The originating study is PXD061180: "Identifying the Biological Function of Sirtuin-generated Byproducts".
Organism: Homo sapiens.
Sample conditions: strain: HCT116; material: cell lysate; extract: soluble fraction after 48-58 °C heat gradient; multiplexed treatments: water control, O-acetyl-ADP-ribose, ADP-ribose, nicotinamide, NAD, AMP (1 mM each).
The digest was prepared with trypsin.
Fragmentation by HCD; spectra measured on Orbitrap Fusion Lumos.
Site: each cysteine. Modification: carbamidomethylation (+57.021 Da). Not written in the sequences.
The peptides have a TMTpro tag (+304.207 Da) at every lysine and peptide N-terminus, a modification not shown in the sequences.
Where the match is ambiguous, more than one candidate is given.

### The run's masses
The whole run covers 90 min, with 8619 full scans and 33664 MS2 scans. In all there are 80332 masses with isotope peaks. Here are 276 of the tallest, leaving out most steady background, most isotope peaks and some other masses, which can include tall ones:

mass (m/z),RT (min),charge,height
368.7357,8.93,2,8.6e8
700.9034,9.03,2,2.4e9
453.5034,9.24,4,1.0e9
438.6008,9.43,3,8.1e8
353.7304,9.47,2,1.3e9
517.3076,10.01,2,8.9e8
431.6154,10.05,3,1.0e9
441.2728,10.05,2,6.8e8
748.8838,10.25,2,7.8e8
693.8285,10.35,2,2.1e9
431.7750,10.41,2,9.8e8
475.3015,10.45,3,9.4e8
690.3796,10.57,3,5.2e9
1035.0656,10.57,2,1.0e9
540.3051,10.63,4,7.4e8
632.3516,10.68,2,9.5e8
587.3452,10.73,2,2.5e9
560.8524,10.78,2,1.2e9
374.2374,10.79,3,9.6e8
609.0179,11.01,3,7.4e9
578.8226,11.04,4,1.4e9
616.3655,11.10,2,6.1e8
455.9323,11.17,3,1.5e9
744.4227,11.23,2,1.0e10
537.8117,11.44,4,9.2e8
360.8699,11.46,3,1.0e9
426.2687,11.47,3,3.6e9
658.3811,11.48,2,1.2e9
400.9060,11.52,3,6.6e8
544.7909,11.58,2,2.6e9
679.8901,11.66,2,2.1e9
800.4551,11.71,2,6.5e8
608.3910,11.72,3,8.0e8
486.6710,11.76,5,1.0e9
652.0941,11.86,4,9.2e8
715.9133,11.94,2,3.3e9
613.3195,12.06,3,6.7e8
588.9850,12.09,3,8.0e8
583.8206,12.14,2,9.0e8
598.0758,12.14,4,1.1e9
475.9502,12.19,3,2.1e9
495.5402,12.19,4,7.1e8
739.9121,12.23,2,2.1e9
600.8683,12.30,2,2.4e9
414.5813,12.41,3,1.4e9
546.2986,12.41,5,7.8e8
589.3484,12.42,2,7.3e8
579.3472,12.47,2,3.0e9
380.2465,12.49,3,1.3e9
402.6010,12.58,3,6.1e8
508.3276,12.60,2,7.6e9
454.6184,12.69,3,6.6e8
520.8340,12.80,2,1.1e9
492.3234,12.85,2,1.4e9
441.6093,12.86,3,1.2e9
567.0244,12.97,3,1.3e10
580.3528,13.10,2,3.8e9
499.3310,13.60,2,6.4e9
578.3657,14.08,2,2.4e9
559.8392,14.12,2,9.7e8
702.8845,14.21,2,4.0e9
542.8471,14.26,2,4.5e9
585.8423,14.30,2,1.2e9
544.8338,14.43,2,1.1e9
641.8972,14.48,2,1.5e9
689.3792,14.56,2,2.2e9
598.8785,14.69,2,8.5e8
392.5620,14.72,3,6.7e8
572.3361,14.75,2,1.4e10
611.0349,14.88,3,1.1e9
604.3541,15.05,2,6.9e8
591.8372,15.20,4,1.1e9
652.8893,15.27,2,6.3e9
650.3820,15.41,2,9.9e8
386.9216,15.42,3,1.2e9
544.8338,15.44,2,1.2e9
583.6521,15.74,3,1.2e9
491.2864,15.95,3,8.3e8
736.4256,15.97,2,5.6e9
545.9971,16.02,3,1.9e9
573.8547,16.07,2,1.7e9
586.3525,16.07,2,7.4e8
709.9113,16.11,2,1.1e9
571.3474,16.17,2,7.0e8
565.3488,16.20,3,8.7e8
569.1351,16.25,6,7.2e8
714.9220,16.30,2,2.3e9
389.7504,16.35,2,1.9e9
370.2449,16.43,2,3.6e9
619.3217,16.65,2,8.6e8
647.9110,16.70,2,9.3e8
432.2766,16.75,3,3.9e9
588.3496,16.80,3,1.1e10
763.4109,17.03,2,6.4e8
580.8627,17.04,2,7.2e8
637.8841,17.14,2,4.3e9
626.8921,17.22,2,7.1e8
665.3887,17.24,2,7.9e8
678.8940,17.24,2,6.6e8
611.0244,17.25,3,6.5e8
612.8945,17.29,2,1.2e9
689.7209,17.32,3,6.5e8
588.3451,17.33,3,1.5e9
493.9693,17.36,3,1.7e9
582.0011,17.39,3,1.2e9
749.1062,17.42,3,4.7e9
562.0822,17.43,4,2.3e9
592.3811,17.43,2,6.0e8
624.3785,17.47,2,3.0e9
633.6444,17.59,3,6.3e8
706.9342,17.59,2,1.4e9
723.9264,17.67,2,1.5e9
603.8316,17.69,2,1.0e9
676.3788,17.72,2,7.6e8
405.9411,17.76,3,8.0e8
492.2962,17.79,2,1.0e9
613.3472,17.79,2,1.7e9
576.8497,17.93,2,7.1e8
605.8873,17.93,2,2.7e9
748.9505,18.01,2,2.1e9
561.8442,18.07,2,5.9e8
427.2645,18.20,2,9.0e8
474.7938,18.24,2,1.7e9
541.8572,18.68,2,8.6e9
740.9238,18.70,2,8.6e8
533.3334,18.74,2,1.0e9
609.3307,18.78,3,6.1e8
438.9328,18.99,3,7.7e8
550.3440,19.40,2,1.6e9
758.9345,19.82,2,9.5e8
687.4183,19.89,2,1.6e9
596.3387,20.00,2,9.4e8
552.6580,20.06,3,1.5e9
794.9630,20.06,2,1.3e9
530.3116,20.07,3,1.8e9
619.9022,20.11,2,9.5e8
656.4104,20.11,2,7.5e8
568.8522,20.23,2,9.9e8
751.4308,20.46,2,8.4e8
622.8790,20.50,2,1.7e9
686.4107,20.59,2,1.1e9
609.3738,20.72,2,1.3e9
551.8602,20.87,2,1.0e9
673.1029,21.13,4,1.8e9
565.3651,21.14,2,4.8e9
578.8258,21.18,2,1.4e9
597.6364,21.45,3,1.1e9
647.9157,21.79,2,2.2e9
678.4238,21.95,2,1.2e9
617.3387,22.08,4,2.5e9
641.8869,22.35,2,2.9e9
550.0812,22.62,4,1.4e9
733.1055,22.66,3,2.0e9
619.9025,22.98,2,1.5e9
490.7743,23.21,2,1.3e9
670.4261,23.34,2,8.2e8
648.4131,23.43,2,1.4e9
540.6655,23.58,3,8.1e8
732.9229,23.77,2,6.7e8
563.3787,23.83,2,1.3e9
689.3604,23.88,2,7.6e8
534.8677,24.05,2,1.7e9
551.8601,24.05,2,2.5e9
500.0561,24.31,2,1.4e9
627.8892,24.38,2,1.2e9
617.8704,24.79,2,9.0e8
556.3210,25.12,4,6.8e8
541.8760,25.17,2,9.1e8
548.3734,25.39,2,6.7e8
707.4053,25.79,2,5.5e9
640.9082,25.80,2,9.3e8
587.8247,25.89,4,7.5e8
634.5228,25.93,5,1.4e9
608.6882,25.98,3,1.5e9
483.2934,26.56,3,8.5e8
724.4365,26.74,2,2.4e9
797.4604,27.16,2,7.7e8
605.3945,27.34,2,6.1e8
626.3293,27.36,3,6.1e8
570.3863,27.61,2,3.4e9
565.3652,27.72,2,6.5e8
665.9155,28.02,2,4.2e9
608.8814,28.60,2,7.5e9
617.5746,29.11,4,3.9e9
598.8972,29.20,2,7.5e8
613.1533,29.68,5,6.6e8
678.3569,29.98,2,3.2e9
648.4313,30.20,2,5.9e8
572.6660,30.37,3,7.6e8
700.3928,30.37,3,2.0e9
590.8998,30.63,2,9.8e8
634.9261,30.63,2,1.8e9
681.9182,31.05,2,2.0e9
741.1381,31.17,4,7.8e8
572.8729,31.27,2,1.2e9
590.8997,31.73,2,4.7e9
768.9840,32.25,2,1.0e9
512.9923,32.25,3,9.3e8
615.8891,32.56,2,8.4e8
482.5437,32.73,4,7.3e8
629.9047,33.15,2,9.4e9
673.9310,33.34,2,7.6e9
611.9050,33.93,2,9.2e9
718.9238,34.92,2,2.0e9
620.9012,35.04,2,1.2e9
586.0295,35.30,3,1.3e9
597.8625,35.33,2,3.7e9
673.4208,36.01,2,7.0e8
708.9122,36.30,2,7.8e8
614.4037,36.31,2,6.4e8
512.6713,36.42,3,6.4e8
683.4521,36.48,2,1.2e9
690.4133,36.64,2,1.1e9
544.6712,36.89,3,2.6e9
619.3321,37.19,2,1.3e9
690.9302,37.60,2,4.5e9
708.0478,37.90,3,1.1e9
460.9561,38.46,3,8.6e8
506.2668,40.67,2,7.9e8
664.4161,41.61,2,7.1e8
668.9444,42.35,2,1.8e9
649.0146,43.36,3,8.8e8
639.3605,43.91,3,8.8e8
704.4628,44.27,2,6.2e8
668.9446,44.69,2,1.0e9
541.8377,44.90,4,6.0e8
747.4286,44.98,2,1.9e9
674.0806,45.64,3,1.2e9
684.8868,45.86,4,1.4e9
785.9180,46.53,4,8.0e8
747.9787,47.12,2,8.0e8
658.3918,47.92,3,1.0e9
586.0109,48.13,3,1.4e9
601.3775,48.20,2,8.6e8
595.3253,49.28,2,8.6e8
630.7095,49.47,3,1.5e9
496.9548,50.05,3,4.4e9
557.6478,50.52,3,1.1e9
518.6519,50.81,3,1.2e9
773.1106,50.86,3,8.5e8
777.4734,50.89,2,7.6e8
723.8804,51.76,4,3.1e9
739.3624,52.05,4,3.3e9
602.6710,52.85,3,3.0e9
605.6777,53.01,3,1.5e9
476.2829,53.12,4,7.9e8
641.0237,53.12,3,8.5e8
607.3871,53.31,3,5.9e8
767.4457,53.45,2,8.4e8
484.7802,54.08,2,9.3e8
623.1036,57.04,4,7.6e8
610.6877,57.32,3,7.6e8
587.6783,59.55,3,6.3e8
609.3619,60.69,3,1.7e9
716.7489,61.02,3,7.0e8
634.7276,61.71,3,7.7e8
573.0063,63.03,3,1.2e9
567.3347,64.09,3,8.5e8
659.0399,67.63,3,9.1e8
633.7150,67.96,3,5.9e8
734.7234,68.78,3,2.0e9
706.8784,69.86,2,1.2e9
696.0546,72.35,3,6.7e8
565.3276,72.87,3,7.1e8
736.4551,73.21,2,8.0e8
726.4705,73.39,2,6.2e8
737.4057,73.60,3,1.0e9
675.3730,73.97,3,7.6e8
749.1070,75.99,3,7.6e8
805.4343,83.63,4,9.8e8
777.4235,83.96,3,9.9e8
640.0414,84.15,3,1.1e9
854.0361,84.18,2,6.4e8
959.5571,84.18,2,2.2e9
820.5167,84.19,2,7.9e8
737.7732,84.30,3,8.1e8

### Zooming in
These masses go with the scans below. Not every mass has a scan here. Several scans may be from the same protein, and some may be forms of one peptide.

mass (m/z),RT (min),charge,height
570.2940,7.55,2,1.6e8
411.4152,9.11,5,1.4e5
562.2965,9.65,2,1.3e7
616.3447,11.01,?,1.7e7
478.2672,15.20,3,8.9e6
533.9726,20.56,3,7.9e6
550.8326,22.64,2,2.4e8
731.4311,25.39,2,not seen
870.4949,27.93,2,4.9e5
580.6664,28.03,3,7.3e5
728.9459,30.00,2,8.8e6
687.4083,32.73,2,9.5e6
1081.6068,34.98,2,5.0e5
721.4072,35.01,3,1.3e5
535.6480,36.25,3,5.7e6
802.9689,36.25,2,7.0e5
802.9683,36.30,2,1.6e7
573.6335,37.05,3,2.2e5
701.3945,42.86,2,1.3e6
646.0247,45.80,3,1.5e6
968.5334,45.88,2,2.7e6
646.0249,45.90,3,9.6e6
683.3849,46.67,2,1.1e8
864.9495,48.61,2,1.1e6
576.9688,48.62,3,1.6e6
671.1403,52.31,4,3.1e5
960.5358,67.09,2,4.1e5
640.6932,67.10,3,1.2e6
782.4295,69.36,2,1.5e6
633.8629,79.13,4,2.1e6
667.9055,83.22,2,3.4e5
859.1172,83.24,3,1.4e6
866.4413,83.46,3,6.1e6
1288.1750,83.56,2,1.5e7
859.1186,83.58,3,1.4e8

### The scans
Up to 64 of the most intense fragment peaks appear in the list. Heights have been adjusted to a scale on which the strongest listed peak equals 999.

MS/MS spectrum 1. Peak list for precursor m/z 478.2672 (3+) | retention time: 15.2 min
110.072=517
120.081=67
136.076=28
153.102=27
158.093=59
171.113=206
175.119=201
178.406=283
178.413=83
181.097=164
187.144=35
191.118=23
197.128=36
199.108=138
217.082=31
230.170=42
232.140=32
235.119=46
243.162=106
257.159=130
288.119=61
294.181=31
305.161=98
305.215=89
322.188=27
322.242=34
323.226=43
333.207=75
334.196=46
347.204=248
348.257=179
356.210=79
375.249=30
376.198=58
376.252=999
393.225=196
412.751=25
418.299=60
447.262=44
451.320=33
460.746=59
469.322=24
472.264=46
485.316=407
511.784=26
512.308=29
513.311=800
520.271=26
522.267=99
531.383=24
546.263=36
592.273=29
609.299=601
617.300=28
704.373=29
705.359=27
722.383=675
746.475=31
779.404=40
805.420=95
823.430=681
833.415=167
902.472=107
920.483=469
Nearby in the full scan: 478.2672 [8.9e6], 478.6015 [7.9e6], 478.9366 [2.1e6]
Peak assignments: 110.072 immonium H; 120.081 immonium F; 158.093 y1-NH3; 171.113 int PT-CO; 175.119 y1; 181.097 int PT-H2O; 199.108 int PT; 217.082 int SE; 235.119 int HP; 257.159 b2^2; 288.119 int SEA; 305.161 y2-NH3; 305.215 cleaved tag; 322.188 y2; 347.204 b4-H2O^2; 348.257 a1; 356.210 b4^2; 376.198 y3-NH3; 376.252 b1; 393.225 y3; 412.751 b5^2; 447.262 b6-H2O^2; 460.746 y8^2; 472.264 parent-H2O^3; 485.316 a2; 511.784 b7-H2O^2; 513.311 b2; 520.271 y9-H2O^2; 522.267 y4; 592.273 y5-NH3; 609.299 y5; 704.373 y6-H2O; 705.359 y6-NH3; 722.383 y6; 805.420 y7-H2O; 823.430 y7; 902.472 y8-H2O; 920.483 y8
Suggested sequence: AHPTLSEAFR (0.99)
From: Dihydrolipoyl dehydrogenase, mitochondrial (DLD, P09622)

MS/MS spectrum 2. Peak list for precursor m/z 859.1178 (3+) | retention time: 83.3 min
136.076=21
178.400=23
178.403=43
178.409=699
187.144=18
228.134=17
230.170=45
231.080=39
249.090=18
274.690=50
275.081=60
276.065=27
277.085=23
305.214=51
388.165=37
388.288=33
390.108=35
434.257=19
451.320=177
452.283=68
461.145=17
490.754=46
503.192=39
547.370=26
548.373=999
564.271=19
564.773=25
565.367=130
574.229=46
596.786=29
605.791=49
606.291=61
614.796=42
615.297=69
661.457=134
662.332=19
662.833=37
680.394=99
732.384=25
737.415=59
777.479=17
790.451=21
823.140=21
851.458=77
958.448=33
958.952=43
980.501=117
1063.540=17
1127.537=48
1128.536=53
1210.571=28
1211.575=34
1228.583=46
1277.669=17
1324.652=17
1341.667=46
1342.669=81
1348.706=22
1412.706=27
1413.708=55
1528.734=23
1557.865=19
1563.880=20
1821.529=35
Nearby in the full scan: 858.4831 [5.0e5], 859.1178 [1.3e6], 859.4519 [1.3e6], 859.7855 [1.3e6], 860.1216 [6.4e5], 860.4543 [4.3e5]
Peak assignments: 228.134 int NL; 231.080 int M(ox)T-H2O; 249.090 int M(ox)T; 274.690 y2^2; 275.081 int CN; 276.065 int DC; 277.085 int EM(ox); 305.214 cleaved tag; 388.165 int CNL; 390.108 int DCN; 451.320 y1; 452.283 b1; 461.145 int ADCN; 503.192 int DCNL; 548.373 y2; 565.367 b2; 661.457 y3; 680.394 b3; 737.415 b4; 851.458 b5; 980.501 b6; 1063.540 b7-CH4SO; 1127.537 b7; 1128.536 b7 iso1; 1210.571 b8-H2O; 1211.575 b8-H2O iso1; 1228.583 b8; 1277.669 b9-CH4SO; 1324.652 b9-NH3; 1341.667 b9; 1348.706 b10-CH4SO; 1412.706 b10
Suggested sequence: FLDGNEM(ox)TLADCNLLPK (0.99)
From: Chloride intracellular channel protein 4 (CLIC4, Q9Y696)

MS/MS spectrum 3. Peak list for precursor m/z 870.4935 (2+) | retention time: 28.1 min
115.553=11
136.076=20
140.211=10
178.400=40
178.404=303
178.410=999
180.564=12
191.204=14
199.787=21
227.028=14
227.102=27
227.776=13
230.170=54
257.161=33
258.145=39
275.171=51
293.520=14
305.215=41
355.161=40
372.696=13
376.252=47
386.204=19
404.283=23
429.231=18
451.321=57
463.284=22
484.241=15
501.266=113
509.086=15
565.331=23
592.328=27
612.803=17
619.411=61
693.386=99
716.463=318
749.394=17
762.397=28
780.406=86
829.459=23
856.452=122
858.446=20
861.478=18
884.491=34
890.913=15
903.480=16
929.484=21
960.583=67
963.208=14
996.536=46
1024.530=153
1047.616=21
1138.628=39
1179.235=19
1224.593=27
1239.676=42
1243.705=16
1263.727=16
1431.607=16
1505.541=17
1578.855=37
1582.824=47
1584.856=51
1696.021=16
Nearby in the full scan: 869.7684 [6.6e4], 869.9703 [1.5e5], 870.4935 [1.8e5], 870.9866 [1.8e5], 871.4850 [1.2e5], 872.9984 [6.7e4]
Peak assignments: 305.215 cleaved tag; 376.252 b1; 451.321 y1; 463.284 b2; 592.328 b3; 619.411 y3; 716.463 y4; 762.397 b5-H2O; 780.406 b5; 960.583 y6; 996.536 a7; 1024.530 b7; 1047.616 y7
Suggested sequence: ASETSPFPPAK (0.99)
From: Protein CUSTOS (CUSTOS, Q96C57)

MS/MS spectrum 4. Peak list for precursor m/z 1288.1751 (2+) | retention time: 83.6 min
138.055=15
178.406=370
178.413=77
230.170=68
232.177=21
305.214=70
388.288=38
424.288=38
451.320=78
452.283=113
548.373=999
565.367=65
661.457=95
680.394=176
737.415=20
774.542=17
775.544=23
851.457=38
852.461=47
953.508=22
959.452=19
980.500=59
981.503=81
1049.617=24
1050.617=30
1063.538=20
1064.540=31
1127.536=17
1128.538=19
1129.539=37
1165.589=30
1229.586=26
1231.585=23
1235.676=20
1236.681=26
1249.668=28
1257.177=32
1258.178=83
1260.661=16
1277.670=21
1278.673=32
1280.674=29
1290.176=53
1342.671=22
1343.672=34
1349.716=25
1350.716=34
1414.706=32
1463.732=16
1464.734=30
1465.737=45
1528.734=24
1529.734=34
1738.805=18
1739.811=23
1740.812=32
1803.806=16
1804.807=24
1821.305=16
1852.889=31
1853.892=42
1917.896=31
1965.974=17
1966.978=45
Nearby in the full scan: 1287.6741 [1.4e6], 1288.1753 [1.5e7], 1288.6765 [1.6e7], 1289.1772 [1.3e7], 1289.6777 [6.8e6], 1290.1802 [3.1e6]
Same neutral mass as scan 2, at another charge and at about the same time. Shared peaks include that scan's b3, b4, b5, b6, b7, y1, y2 and y3.
Peak assignments: 305.214 cleaved tag; 424.288 a1; 451.320 y1; 452.283 b1; 548.373 y2; 565.367 b2; 661.457 y3; 680.394 b3; 737.415 b4; 774.542 y4; 851.457 b5; 980.500 b6; 1063.538 b7-CH4SO; 1127.536 b7; 1128.538 b7 iso1; 1277.670 b9-CH4SO; 1278.673 b9-CH4SO iso1; 1463.732 b11-CH4SO
Suggested sequence: FLDGNEM(ox)TLADCNLLPK (0.99)
From: Chloride intracellular channel protein 4 (CLIC4, Q9Y696)

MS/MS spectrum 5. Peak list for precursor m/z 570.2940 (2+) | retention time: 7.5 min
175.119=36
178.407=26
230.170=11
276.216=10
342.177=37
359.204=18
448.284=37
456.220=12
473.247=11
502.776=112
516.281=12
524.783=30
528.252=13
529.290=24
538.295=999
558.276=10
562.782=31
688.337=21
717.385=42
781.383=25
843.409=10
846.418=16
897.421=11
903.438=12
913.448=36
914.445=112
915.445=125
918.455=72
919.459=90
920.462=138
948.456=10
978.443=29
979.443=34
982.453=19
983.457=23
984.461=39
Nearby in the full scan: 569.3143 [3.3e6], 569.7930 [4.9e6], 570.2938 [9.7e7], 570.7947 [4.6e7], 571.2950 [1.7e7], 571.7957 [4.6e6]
Peak assignments: 175.119 y1; 342.177 y3-NH3; 359.204 y3; 456.220 y4-NH3; 473.247 y4; 538.295 a2; 688.337 y6; 717.385 b4-CH4SO; 781.383 b4
Suggested sequence: M(ox)NTNPSR (0.99)
From: Large ribosomal subunit protein uL13 (RPL13A, P40429)

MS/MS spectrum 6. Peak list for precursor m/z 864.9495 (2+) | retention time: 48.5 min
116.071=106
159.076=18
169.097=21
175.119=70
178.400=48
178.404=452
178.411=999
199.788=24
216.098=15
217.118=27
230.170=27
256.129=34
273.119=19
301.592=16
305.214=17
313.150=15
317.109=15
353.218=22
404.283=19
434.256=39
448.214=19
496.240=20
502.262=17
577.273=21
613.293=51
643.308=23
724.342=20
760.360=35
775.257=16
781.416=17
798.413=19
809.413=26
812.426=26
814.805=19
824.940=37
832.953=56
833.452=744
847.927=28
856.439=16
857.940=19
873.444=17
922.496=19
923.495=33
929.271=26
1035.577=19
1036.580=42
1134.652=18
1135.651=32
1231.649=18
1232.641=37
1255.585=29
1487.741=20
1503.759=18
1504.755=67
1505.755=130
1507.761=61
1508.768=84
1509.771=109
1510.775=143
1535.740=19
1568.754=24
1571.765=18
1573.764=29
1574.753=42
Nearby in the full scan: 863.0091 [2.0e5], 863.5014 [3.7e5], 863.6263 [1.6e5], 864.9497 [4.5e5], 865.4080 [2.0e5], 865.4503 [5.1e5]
Peak assignments: 175.119 y1; 273.119 y2-NH3; 305.214 cleaved tag; 434.256 b1; 448.214 y4; 781.416 a4; 809.413 b4; 832.953 parent-CH4SO^2; 856.439 parent-NH3^2; 922.496 b5; 1035.577 b6; 1134.652 b7; 1231.649 y11-CH4SO
Suggested sequence: EFNNLLVM(ox)GTDR (0.90)
From: Liprin-alpha-1 (PPFIA1, Q13136)

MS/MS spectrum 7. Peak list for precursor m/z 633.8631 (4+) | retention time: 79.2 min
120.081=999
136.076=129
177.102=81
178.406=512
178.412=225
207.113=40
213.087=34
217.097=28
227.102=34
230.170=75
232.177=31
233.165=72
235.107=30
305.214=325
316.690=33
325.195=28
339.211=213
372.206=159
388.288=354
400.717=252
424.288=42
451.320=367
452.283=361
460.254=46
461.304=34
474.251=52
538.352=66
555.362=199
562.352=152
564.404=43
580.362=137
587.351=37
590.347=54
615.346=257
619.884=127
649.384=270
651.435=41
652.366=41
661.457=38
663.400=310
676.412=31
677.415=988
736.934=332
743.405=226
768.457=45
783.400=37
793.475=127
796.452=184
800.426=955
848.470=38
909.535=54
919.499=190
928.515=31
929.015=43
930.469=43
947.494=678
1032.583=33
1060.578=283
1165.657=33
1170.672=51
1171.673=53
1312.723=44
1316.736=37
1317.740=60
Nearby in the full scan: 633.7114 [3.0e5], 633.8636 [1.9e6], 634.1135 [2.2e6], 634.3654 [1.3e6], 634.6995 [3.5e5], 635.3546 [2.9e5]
Peak assignments: 120.081 immonium F; 136.076 immonium Y; 207.113 int FS-CO; 217.097 int FS-H2O; 227.102 int PE; 235.107 int FS; 305.214 cleaved tag; 339.211 y3^2; 424.288 a1; 451.320 y1; 452.283 b1; 555.362 y4^2; 562.352 y2-H2O; 580.362 y2; 587.351 a2; 615.346 b2; 619.884 y5^2; 649.384 int SEK; 663.400 y6^2; 677.415 y3; 736.934 y7^2; 743.405 b3; 783.400 b4-NH3; 793.475 y8^2; 796.452 int FSEK; 800.426 b4; 919.499 a5; 928.515 b10^2; 929.015 b10^2 iso1; 930.469 b5-NH3; 947.494 b5; 1032.583 a6; 1060.578 b6
Suggested sequence: FYQGFLFSEKPEK (0.99)
From: DNA-dependent protein kinase catalytic subunit (PRKDC, P78527)

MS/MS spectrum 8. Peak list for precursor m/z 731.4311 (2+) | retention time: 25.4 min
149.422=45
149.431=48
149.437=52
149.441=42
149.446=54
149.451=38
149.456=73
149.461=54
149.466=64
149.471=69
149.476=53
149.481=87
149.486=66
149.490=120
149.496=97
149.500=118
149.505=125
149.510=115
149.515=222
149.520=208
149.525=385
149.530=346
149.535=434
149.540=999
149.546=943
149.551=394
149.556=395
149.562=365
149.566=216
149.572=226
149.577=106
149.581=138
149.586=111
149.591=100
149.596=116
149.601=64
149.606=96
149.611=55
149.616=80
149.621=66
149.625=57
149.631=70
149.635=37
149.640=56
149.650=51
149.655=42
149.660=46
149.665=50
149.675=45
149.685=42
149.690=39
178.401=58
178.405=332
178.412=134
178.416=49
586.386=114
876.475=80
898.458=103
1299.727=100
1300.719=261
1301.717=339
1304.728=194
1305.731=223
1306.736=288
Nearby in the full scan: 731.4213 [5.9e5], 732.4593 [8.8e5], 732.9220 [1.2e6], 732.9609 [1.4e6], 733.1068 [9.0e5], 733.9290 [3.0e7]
Peak assignments: no assignments
Suggested sequence: no confident match

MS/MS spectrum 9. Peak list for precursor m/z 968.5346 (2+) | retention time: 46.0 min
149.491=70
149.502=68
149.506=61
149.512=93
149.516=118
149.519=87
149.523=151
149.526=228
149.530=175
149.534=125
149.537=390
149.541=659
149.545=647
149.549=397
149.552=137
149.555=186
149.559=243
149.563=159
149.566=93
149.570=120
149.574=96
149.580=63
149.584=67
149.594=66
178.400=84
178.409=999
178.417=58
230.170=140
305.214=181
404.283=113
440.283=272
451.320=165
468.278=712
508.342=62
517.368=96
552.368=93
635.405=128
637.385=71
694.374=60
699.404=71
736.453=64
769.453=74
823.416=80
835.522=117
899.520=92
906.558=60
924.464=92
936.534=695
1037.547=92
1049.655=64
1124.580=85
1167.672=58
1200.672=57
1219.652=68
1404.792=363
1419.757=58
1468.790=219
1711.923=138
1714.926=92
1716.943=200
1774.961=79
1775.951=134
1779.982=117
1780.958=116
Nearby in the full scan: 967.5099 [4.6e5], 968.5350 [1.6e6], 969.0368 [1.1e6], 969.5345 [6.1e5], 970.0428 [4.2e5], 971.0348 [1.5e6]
Peak assignments: 305.214 cleaved tag; 440.283 a1; 451.320 y1; 468.278 b1; 552.368 y2; 635.405 y3-CH4SO; 694.374 b3; 699.404 y3; 823.416 b4; 835.522 y5-CH4SO; 899.520 y5; 924.464 b5; 936.534 parent-CH4SO^2; 1037.547 b6; 1049.655 y7-CH4SO; 1124.580 b7; 1219.652 b8-H2O; 1404.792 y10-CH4SO; 1468.790 y10
Suggested sequence: YPEETLSLM(ox)TK (0.99)
From: DNA-dependent protein kinase catalytic subunit (PRKDC, P78527)

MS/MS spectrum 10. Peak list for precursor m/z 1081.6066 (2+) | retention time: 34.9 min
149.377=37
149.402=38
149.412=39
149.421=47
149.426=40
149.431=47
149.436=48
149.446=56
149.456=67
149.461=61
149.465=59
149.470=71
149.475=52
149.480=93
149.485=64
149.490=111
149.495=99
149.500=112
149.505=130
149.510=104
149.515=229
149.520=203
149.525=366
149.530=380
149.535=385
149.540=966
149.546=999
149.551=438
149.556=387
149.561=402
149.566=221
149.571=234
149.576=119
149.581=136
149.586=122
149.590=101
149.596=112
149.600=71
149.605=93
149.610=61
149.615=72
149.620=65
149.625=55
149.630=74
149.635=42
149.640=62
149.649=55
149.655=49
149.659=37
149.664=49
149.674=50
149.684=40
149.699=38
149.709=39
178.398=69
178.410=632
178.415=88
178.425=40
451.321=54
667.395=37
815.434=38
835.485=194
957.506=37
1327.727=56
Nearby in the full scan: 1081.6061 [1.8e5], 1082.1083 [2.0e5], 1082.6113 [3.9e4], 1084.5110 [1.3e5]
Peak assignments: 451.321 y1; 667.395 y3; 815.434 b7; 835.485 y5; 957.506 b9; 1327.727 b13
Suggested sequence: GQGGPGGAAGISLPASEK (0.90)
From: Lateral signaling target protein 2 homolog (ZFYVE28, Q9HCC9)

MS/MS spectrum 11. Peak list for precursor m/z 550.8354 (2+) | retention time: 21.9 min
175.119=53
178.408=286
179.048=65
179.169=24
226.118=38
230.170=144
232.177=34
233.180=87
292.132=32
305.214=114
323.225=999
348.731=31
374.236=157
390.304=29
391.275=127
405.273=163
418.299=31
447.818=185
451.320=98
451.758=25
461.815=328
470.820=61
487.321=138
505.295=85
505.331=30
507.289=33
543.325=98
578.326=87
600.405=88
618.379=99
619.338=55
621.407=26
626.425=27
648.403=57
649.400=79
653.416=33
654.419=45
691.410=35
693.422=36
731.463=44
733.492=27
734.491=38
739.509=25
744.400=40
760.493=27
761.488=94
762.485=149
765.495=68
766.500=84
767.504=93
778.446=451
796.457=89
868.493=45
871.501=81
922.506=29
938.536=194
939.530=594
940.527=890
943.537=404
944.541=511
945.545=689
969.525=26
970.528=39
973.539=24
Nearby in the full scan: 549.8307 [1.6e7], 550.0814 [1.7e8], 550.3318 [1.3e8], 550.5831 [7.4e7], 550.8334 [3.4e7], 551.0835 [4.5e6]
Peak assignments: no assignments
Suggested sequence: unknown

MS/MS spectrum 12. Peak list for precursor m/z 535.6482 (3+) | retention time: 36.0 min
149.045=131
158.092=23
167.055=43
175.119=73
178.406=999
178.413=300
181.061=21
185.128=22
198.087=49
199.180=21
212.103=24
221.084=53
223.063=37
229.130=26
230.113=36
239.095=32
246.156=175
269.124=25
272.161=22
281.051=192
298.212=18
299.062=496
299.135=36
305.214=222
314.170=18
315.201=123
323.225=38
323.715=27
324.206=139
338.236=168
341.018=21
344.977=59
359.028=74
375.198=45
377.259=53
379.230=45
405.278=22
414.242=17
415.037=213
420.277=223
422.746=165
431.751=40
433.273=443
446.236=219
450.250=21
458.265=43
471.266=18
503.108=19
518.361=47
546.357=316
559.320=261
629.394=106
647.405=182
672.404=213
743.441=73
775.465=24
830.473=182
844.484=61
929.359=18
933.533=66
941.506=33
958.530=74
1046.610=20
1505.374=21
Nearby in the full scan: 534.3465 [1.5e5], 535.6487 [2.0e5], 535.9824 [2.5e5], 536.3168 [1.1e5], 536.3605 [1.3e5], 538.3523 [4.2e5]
Peak assignments: 158.092 y1-NH3; 175.119 y1; 229.130 y2-NH3; 246.156 y2; 272.161 int SAL; 298.212 int ALL; 305.214 cleaved tag; 314.170 int LAE; 375.198 y3; 405.278 a1; 433.273 b1; 446.236 y4; 518.361 a2; 546.357 b2; 559.320 y5; 629.394 b3-H2O; 647.405 b3; 672.404 y6; 743.441 y7; 775.465 b4; 830.473 y8; 844.484 b5-H2O; 933.533 b6; 941.506 y9-NH3; 958.530 y9; 1046.610 b7
Suggested sequence: QITQSALLAEAR (0.99)
From: DNA-dependent protein kinase catalytic subunit (PRKDC, P78527)

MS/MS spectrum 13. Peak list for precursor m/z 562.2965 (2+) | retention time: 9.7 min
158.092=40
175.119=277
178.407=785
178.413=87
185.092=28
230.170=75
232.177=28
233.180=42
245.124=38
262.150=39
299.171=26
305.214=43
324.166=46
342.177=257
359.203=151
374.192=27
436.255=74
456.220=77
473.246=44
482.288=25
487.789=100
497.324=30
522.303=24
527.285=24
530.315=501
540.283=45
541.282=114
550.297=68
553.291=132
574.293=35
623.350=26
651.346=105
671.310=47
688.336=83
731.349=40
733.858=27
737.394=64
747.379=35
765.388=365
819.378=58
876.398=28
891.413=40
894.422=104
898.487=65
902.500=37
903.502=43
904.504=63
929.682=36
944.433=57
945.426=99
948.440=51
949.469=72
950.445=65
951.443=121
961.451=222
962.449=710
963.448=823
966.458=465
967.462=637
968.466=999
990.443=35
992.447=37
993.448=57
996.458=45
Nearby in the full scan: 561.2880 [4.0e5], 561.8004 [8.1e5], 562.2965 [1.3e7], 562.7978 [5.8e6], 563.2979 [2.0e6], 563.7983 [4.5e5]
Relative to scan 5, this peptide measures about 15.99 Da lighter. The peaks in common include scan 5's y1, y3, y4 and y6. Shifted by that mass: that scan's b4 to 765.388.
Peak assignments: 158.092 y1-NH3; 175.119 y1; 245.124 y2-NH3; 262.150 y2; 305.214 cleaved tag; 342.177 y3-NH3; 359.203 y3; 436.255 b1; 456.220 y4-NH3; 473.246 y4; 522.303 a2; 550.297 b2; 553.291 parent-H2O^2; 574.293 y5; 623.350 a3; 651.346 b3; 671.310 y6-NH3; 688.336 y6; 737.394 a4; 747.379 b4-H2O; 765.388 b4; 949.469 b6
Suggested sequence: MNTNPSR (0.99)
From: Large ribosomal subunit protein uL13 (RPL13A, P40429)

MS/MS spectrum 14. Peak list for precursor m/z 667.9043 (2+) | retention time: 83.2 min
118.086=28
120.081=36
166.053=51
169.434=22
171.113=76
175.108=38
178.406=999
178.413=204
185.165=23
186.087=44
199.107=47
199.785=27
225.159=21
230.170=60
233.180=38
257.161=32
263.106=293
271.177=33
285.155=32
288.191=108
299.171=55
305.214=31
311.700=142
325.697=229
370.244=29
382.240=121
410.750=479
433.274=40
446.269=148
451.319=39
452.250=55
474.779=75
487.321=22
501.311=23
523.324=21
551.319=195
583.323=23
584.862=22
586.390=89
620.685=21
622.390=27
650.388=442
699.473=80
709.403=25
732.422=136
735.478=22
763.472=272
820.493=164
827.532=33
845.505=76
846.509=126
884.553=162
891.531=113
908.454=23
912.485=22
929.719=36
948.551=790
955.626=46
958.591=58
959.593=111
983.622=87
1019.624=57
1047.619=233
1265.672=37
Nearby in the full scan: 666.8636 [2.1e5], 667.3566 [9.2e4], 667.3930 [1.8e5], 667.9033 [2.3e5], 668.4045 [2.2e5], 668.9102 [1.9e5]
Peak assignments: 118.086 y1; 175.108 y2; 186.087 int GAG; 285.155 int GAGV; 288.191 y3; 299.171 int IGAG; 305.214 cleaved tag; 452.250 b1; 487.321 b2-CH4SO; 523.324 a2; 551.319 b2; 586.390 b3-CH4SO; 622.390 a3; 650.388 b3; 699.473 b4-CH4SO; 735.478 a4; 763.472 b4; 820.493 b5; 827.532 b6-CH4SO; 884.553 b7-CH4SO; 891.531 b6; 948.551 b7; 983.622 b8-CH4SO; 1019.624 a8; 1047.619 b8
Suggested sequence: M(ox)VVIGAGVIGV (0.99)
From: Dihydrolipoyl dehydrogenase, mitochondrial (DLD, P09622)

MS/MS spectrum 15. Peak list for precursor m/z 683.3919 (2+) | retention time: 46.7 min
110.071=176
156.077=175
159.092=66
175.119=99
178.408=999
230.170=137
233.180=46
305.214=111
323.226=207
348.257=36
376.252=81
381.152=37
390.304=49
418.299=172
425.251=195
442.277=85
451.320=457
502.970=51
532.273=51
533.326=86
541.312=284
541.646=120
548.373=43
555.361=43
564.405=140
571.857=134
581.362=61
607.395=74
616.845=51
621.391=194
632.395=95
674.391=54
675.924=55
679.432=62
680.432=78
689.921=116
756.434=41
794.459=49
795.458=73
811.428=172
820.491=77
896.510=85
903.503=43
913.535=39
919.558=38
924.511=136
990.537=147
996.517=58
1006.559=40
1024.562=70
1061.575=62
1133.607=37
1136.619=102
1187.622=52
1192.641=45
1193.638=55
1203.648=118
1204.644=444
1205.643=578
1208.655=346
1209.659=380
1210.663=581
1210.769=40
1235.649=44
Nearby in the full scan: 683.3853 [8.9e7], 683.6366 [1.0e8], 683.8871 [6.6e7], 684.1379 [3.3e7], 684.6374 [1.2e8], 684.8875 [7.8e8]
Peak assignments: 175.119 y1; 305.214 cleaved tag; 348.257 a1; 376.252 b1; 425.251 y4-NH3; 442.277 y4; 555.361 y5; 674.391 parent-H2O^2; 756.434 y7; 811.428 b5; 896.510 a6; 903.503 y8; 924.511 b6; 990.537 y9
Suggested sequence: ASFSNLPGLR (0.90)
From: G-protein-signaling modulator 2 (GPSM2, P81274)

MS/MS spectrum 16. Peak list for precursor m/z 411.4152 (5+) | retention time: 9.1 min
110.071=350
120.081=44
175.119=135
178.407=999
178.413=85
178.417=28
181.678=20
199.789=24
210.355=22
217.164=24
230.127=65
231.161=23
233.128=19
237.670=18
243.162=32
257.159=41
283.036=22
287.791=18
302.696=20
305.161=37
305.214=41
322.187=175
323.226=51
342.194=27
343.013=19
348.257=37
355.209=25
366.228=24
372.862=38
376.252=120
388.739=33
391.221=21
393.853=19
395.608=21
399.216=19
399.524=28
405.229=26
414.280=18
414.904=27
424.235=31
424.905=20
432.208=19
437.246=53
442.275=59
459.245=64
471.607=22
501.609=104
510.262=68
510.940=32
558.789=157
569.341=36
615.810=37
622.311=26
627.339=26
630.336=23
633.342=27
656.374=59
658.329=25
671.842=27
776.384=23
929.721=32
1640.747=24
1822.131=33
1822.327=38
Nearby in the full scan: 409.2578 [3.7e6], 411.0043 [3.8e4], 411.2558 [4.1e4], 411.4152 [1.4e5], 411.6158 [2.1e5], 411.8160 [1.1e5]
Peak assignments: 110.071 immonium H; 120.081 immonium F; 175.119 y1; 230.127 y3^2; 231.161 b1^2; 305.161 y2-NH3; 305.214 cleaved tag; 322.187 y2; 372.862 y9^3; 459.245 y3; 510.262 y8^2; 558.789 y9^2; 615.810 y10^2; 622.311 y4; 630.336 b8-H2O^2; 658.329 int PSRGPY; 776.384 y6
Suggested sequence: RM(ox)NTNPSRGPYHFR (0.99)
From: Large ribosomal subunit protein uL13 (RPL13A, P40429)

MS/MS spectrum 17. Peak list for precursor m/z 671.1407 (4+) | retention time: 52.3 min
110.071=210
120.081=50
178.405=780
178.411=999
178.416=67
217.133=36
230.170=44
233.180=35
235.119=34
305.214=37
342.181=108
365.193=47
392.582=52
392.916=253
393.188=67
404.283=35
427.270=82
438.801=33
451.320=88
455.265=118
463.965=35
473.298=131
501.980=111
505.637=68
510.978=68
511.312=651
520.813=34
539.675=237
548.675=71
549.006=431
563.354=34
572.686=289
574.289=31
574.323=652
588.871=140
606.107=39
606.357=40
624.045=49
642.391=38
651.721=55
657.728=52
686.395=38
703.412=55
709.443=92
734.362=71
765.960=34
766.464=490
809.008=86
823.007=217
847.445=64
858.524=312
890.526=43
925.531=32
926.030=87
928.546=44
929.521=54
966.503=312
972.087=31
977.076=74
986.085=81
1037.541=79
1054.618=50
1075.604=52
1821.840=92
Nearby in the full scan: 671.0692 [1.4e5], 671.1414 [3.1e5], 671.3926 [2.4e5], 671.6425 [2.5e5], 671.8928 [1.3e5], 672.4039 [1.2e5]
Peak assignments: 110.071 immonium H; 120.081 immonium F; 235.119 int HP; 305.214 cleaved tag; 342.181 int PPF; 392.916 b5^3; 393.188 int PGTH; 438.801 b2-NH3^2; 455.265 int PPFI; 473.298 b7^3; 511.312 b8^3; 549.006 b9^3; 572.686 b10^3; 574.323 y5; 588.871 b5^2; 624.045 b12^3; 657.728 b13^3; 703.412 b14^3; 709.443 b7^2; 766.464 b8^2; 823.007 b9^2; 858.524 b10^2; 966.503 y9; 977.076 b13-H2O^2; 986.085 b13^2; 1037.541 y10; 1054.618 b14^2
Suggested sequence: RKPADLQNLAPGTHPPFIT (0.90)
From: Chloride intracellular channel protein 4 (CLIC4, Q9Y696)

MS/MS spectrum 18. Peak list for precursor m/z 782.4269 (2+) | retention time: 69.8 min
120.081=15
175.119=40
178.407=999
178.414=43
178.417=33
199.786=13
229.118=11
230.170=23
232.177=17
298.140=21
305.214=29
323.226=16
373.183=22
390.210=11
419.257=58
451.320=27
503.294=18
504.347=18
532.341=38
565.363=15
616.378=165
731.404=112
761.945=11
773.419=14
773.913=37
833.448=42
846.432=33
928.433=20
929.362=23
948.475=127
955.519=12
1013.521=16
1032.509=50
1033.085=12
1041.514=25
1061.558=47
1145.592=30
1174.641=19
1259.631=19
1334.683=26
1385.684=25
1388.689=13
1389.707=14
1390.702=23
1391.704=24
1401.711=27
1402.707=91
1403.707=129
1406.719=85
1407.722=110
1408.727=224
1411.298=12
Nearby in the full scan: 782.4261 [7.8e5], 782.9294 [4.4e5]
Peak assignments: 175.119 y1; 305.214 cleaved tag; 373.183 y3-NH3; 390.210 y3; 419.257 b1; 503.294 y4; 504.347 a2; 532.341 b2; 616.378 y5; 731.404 y6; 773.419 parent-H2O^2; 773.913 parent-NH3^2; 833.448 b4; 846.432 y7; 948.475 b5; 1032.509 y8; 1061.558 b6; 1145.592 y9; 1174.641 b7
Suggested sequence: NIWDDIITNR (0.99)
From: DNA-dependent protein kinase catalytic subunit (PRKDC, P78527)

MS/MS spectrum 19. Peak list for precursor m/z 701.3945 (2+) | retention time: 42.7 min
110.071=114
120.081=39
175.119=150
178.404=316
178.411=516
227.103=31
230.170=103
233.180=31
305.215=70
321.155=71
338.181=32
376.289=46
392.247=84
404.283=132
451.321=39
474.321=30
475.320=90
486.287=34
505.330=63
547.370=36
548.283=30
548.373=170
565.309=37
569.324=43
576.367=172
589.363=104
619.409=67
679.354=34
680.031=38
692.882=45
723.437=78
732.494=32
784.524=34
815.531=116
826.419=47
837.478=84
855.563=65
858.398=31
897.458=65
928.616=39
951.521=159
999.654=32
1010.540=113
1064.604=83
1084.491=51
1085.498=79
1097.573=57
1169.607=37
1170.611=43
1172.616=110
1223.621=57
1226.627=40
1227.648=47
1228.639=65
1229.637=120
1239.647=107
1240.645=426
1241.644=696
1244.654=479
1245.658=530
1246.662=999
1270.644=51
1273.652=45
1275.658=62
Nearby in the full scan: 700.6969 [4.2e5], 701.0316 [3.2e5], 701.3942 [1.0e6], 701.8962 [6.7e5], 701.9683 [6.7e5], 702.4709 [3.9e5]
Peak assignments: 120.081 immonium F; 175.119 y1; 305.215 cleaved tag; 321.155 y2-NH3; 338.181 y2; 392.247 b1; 505.330 b2; 548.283 y4-NH3; 548.373 a3; 565.309 y4; 576.367 b3; 679.354 y5; 692.882 parent-NH3^2; 723.437 b4; 826.419 y6; 837.478 b5; 897.458 y7; 951.521 b6; 1010.540 y8; 1064.604 b7
Suggested sequence: SLAFNNIYR (0.99)
From: DNA-dependent protein kinase catalytic subunit (PRKDC, P78527)

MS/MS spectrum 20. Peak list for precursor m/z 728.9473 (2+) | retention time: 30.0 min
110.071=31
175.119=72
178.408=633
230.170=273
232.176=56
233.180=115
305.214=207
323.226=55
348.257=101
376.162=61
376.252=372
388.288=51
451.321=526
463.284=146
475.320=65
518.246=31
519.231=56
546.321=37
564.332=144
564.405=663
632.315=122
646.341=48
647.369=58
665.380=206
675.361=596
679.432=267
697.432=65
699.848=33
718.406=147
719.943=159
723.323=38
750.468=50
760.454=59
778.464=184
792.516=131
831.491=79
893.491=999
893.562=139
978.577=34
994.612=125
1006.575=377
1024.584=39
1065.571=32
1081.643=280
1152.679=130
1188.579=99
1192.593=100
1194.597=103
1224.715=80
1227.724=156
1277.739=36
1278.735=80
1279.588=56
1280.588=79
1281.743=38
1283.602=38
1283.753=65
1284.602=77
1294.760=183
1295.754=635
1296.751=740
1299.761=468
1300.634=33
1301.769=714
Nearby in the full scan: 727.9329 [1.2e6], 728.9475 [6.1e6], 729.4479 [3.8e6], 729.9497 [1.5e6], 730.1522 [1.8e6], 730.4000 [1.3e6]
Peak assignments: 305.214 cleaved tag; 348.257 a1; 376.252 b1; 451.321 y1; 463.284 b2; 546.321 b3-H2O; 564.332 b3; 564.405 y2; 647.369 b4-H2O; 665.380 b4; 679.432 y3; 719.943 parent-H2O^2; 750.468 a5; 760.454 b5-H2O; 778.464 b5; 792.516 y4; 893.491 b6; 893.562 y5; 978.577 a7; 994.612 y6; 1006.575 b7; 1081.643 y7
Suggested sequence: ASTTLDIK (0.99)
From: Microtubule-associated protein 1B (MAP1B, P46821)

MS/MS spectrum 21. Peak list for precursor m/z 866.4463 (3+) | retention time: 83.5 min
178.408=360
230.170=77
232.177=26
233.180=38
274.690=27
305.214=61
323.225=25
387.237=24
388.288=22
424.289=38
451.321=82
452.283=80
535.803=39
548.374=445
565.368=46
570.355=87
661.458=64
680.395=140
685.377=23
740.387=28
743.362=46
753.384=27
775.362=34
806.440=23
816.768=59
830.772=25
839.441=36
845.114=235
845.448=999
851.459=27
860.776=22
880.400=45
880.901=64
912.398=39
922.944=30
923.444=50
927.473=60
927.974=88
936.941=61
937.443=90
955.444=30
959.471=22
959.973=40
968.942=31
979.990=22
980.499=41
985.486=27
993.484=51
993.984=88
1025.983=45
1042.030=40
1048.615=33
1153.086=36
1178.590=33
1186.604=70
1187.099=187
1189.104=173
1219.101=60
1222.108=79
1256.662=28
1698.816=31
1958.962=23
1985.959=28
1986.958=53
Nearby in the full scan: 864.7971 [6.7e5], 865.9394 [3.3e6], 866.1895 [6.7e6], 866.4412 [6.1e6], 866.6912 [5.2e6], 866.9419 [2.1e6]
Relative to scan 4, the neutral mass is about 21.98 Da heavier. Shared peaks include scan 4's b1, b2, b3, b5, b6, y1, y2 and y3.
Peak assignments: 274.690 y2^2; 305.214 cleaved tag; 424.289 a1; 451.321 y1; 452.283 b1; 548.374 y2; 565.368 b2; 661.458 y3; 680.395 b3; 685.377 y9^2; 845.114 parent-CH4SO^3; 851.459 b5; 860.776 parent-NH3^3; 927.473 y14-CH4SO^2; 927.974 y14-CH4SO^2 iso1; 959.471 y14^2; 959.973 y14^2 iso1; 980.499 b6; 1048.615 y6; 1256.662 y8; 1985.959 b15-CH4SO; 1986.958 b15-CH4SO iso1
Suggested sequence: FLDGNEM(ox)TLADCNLLPK with a sodium ion in place of a proton (+21.982 Da); the site is not settled (0.90)
From: Chloride intracellular channel protein 4 (CLIC4, Q9Y696)

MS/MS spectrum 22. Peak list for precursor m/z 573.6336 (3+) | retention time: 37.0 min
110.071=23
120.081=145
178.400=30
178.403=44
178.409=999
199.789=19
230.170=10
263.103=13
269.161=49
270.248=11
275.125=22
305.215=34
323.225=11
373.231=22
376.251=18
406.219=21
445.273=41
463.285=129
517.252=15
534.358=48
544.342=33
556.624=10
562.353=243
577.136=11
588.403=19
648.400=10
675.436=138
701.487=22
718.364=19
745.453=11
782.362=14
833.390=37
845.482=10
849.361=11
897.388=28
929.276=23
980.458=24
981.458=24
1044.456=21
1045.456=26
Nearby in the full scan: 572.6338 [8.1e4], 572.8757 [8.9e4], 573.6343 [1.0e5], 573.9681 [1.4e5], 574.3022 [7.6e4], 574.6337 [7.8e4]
Peak assignments: 110.071 immonium H; 120.081 immonium F; 269.161 y2; 305.215 cleaved tag; 376.251 b1; 406.219 y3; 445.273 b2-H2O; 463.285 b2; 517.252 y4-NH3; 534.358 a3; 544.342 b3-H2O; 562.353 b3; 675.436 b4; 718.364 y6-CH4SO; 782.362 y6; 833.390 y7-CH4SO; 897.388 y7; 980.458 y8-CH4SO; 981.458 y8-CH4SO iso1; 1044.456 y8; 1045.456 y8 iso1
Suggested sequence: ASVLFDTM(ox)QHHL (0.99)
From: Microtubule-associated protein 1B (MAP1B, P46821)

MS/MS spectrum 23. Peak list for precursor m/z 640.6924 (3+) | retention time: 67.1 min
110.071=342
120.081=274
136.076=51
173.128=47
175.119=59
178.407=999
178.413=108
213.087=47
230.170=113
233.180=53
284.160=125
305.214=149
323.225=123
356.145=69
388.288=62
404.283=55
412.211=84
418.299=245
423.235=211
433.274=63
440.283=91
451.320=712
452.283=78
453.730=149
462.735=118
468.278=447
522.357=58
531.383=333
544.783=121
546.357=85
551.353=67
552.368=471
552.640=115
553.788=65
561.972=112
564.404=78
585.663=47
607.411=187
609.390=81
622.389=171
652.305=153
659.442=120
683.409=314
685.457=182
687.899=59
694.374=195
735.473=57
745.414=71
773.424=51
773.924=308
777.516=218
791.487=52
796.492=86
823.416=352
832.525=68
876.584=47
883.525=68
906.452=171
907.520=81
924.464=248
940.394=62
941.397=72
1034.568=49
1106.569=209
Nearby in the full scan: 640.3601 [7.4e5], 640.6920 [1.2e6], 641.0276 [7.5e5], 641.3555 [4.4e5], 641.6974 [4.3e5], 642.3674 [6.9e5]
Compared with scan 9, the neutral mass is about 16.00 Da lighter. The peaks in common include scan 9's b1, b3, b4, b5, y1 and y2. Moved by the same mass: that scan's y3 to 683.409, y5 to 883.525.
Peak assignments: 136.076 immonium Y; 305.214 cleaved tag; 356.145 int PEE; 440.283 a1; 451.320 y1; 468.278 b1; 552.368 y2; 683.409 y3; 694.374 b3; 796.492 y4; 823.416 b4; 883.525 y5; 906.452 b5-H2O; 924.464 b5; 1106.569 b7-H2O
Suggested sequence: YPEETLSLMTK (0.99)
From: DNA-dependent protein kinase catalytic subunit (PRKDC, P78527)

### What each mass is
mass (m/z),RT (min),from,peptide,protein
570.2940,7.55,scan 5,M(ox)NTNPSR,RPL13A
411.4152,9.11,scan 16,RM(ox)NTNPSRGPYHFR,RPL13A
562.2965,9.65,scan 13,MNTNPSR,RPL13A
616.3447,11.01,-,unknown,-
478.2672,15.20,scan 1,AHPTLSEAFR,DLD
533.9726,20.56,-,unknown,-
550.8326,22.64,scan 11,unknown,-
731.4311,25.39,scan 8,unknown,-
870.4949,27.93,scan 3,ASETSPFPPAK,CUSTOS
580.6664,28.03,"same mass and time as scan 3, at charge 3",ASETSPFPPAK,CUSTOS
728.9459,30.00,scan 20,ASTTLDIK,MAP1B
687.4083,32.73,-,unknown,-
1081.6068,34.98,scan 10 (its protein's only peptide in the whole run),GQGGPGGAAGISLPASEK,ZFYVE28 (rests on one peptide)
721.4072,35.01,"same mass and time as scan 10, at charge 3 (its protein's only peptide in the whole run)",GQGGPGGAAGISLPASEK,ZFYVE28 (rests on one peptide)
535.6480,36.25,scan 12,QITQSALLAEAR,PRKDC
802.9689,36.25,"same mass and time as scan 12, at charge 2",QITQSALLAEAR,PRKDC
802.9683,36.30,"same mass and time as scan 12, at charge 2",QITQSALLAEAR,PRKDC
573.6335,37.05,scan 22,ASVLFDTM(ox)QHHL,MAP1B
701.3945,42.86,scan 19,SLAFNNIYR,PRKDC
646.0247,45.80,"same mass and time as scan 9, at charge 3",YPEETLSLM(ox)TK,PRKDC
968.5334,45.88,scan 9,YPEETLSLM(ox)TK,PRKDC
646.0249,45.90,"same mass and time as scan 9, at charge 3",YPEETLSLM(ox)TK,PRKDC
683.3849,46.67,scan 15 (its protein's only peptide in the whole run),ASFSNLPGLR,GPSM2 (rests on one peptide)
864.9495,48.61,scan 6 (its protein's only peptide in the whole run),EFNNLLVM(ox)GTDR,PPFIA1 (rests on one peptide)
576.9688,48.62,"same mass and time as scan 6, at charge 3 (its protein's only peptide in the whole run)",EFNNLLVM(ox)GTDR,PPFIA1 (rests on one peptide)
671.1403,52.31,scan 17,RKPADLQNLAPGTHPPFIT,CLIC4
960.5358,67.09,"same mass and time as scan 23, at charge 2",YPEETLSLMTK,PRKDC
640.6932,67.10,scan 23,YPEETLSLMTK,PRKDC
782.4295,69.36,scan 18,NIWDDIITNR,PRKDC
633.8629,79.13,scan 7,FYQGFLFSEKPEK,PRKDC
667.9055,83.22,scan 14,M(ox)VVIGAGVIGV,DLD
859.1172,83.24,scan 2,FLDGNEM(ox)TLADCNLLPK,CLIC4
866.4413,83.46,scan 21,"FLDGNEM(ox)TLADCNLLPK plus a sodium ion in place of a proton (+21.982 Da), site not determined",CLIC4
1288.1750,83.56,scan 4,FLDGNEM(ox)TLADCNLLPK,CLIC4
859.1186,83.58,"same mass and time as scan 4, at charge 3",FLDGNEM(ox)TLADCNLLPK,CLIC4

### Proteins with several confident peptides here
- Scans 1 and 14: 2 peptides of Dihydrolipoyl dehydrogenase, mitochondrial (DLD, P09622). These scans cover residues 216-226 and 486-495 of its 509 residues.
- Scans 2, 4, 17 and 21: 2 peptides of Chloride intracellular channel protein 4 (CLIC4, Q9Y696). These scans cover residues 61-79 and 178-194 of its 253 residues.
- Scans 5, 13 and 16: 2 peptides of Large ribosomal subunit protein uL13 (RPL13A, P40429). These scans cover residues 61-74 of its 203 residues.
- Scans 7, 9, 12, 18, 19 and 23: 5 peptides of DNA-dependent protein kinase catalytic subunit (PRKDC, P78527). These scans cover residues 1079-1087, 1961-1973, 2951-2962, 3177-3186 and 3475-3485 of its 4128 residues.
- Scans 20 and 22: 2 peptides of Microtubule-associated protein 1B (MAP1B, P46821). These scans cover residues 1233-1240 and 1834-1845 of its 2468 residues.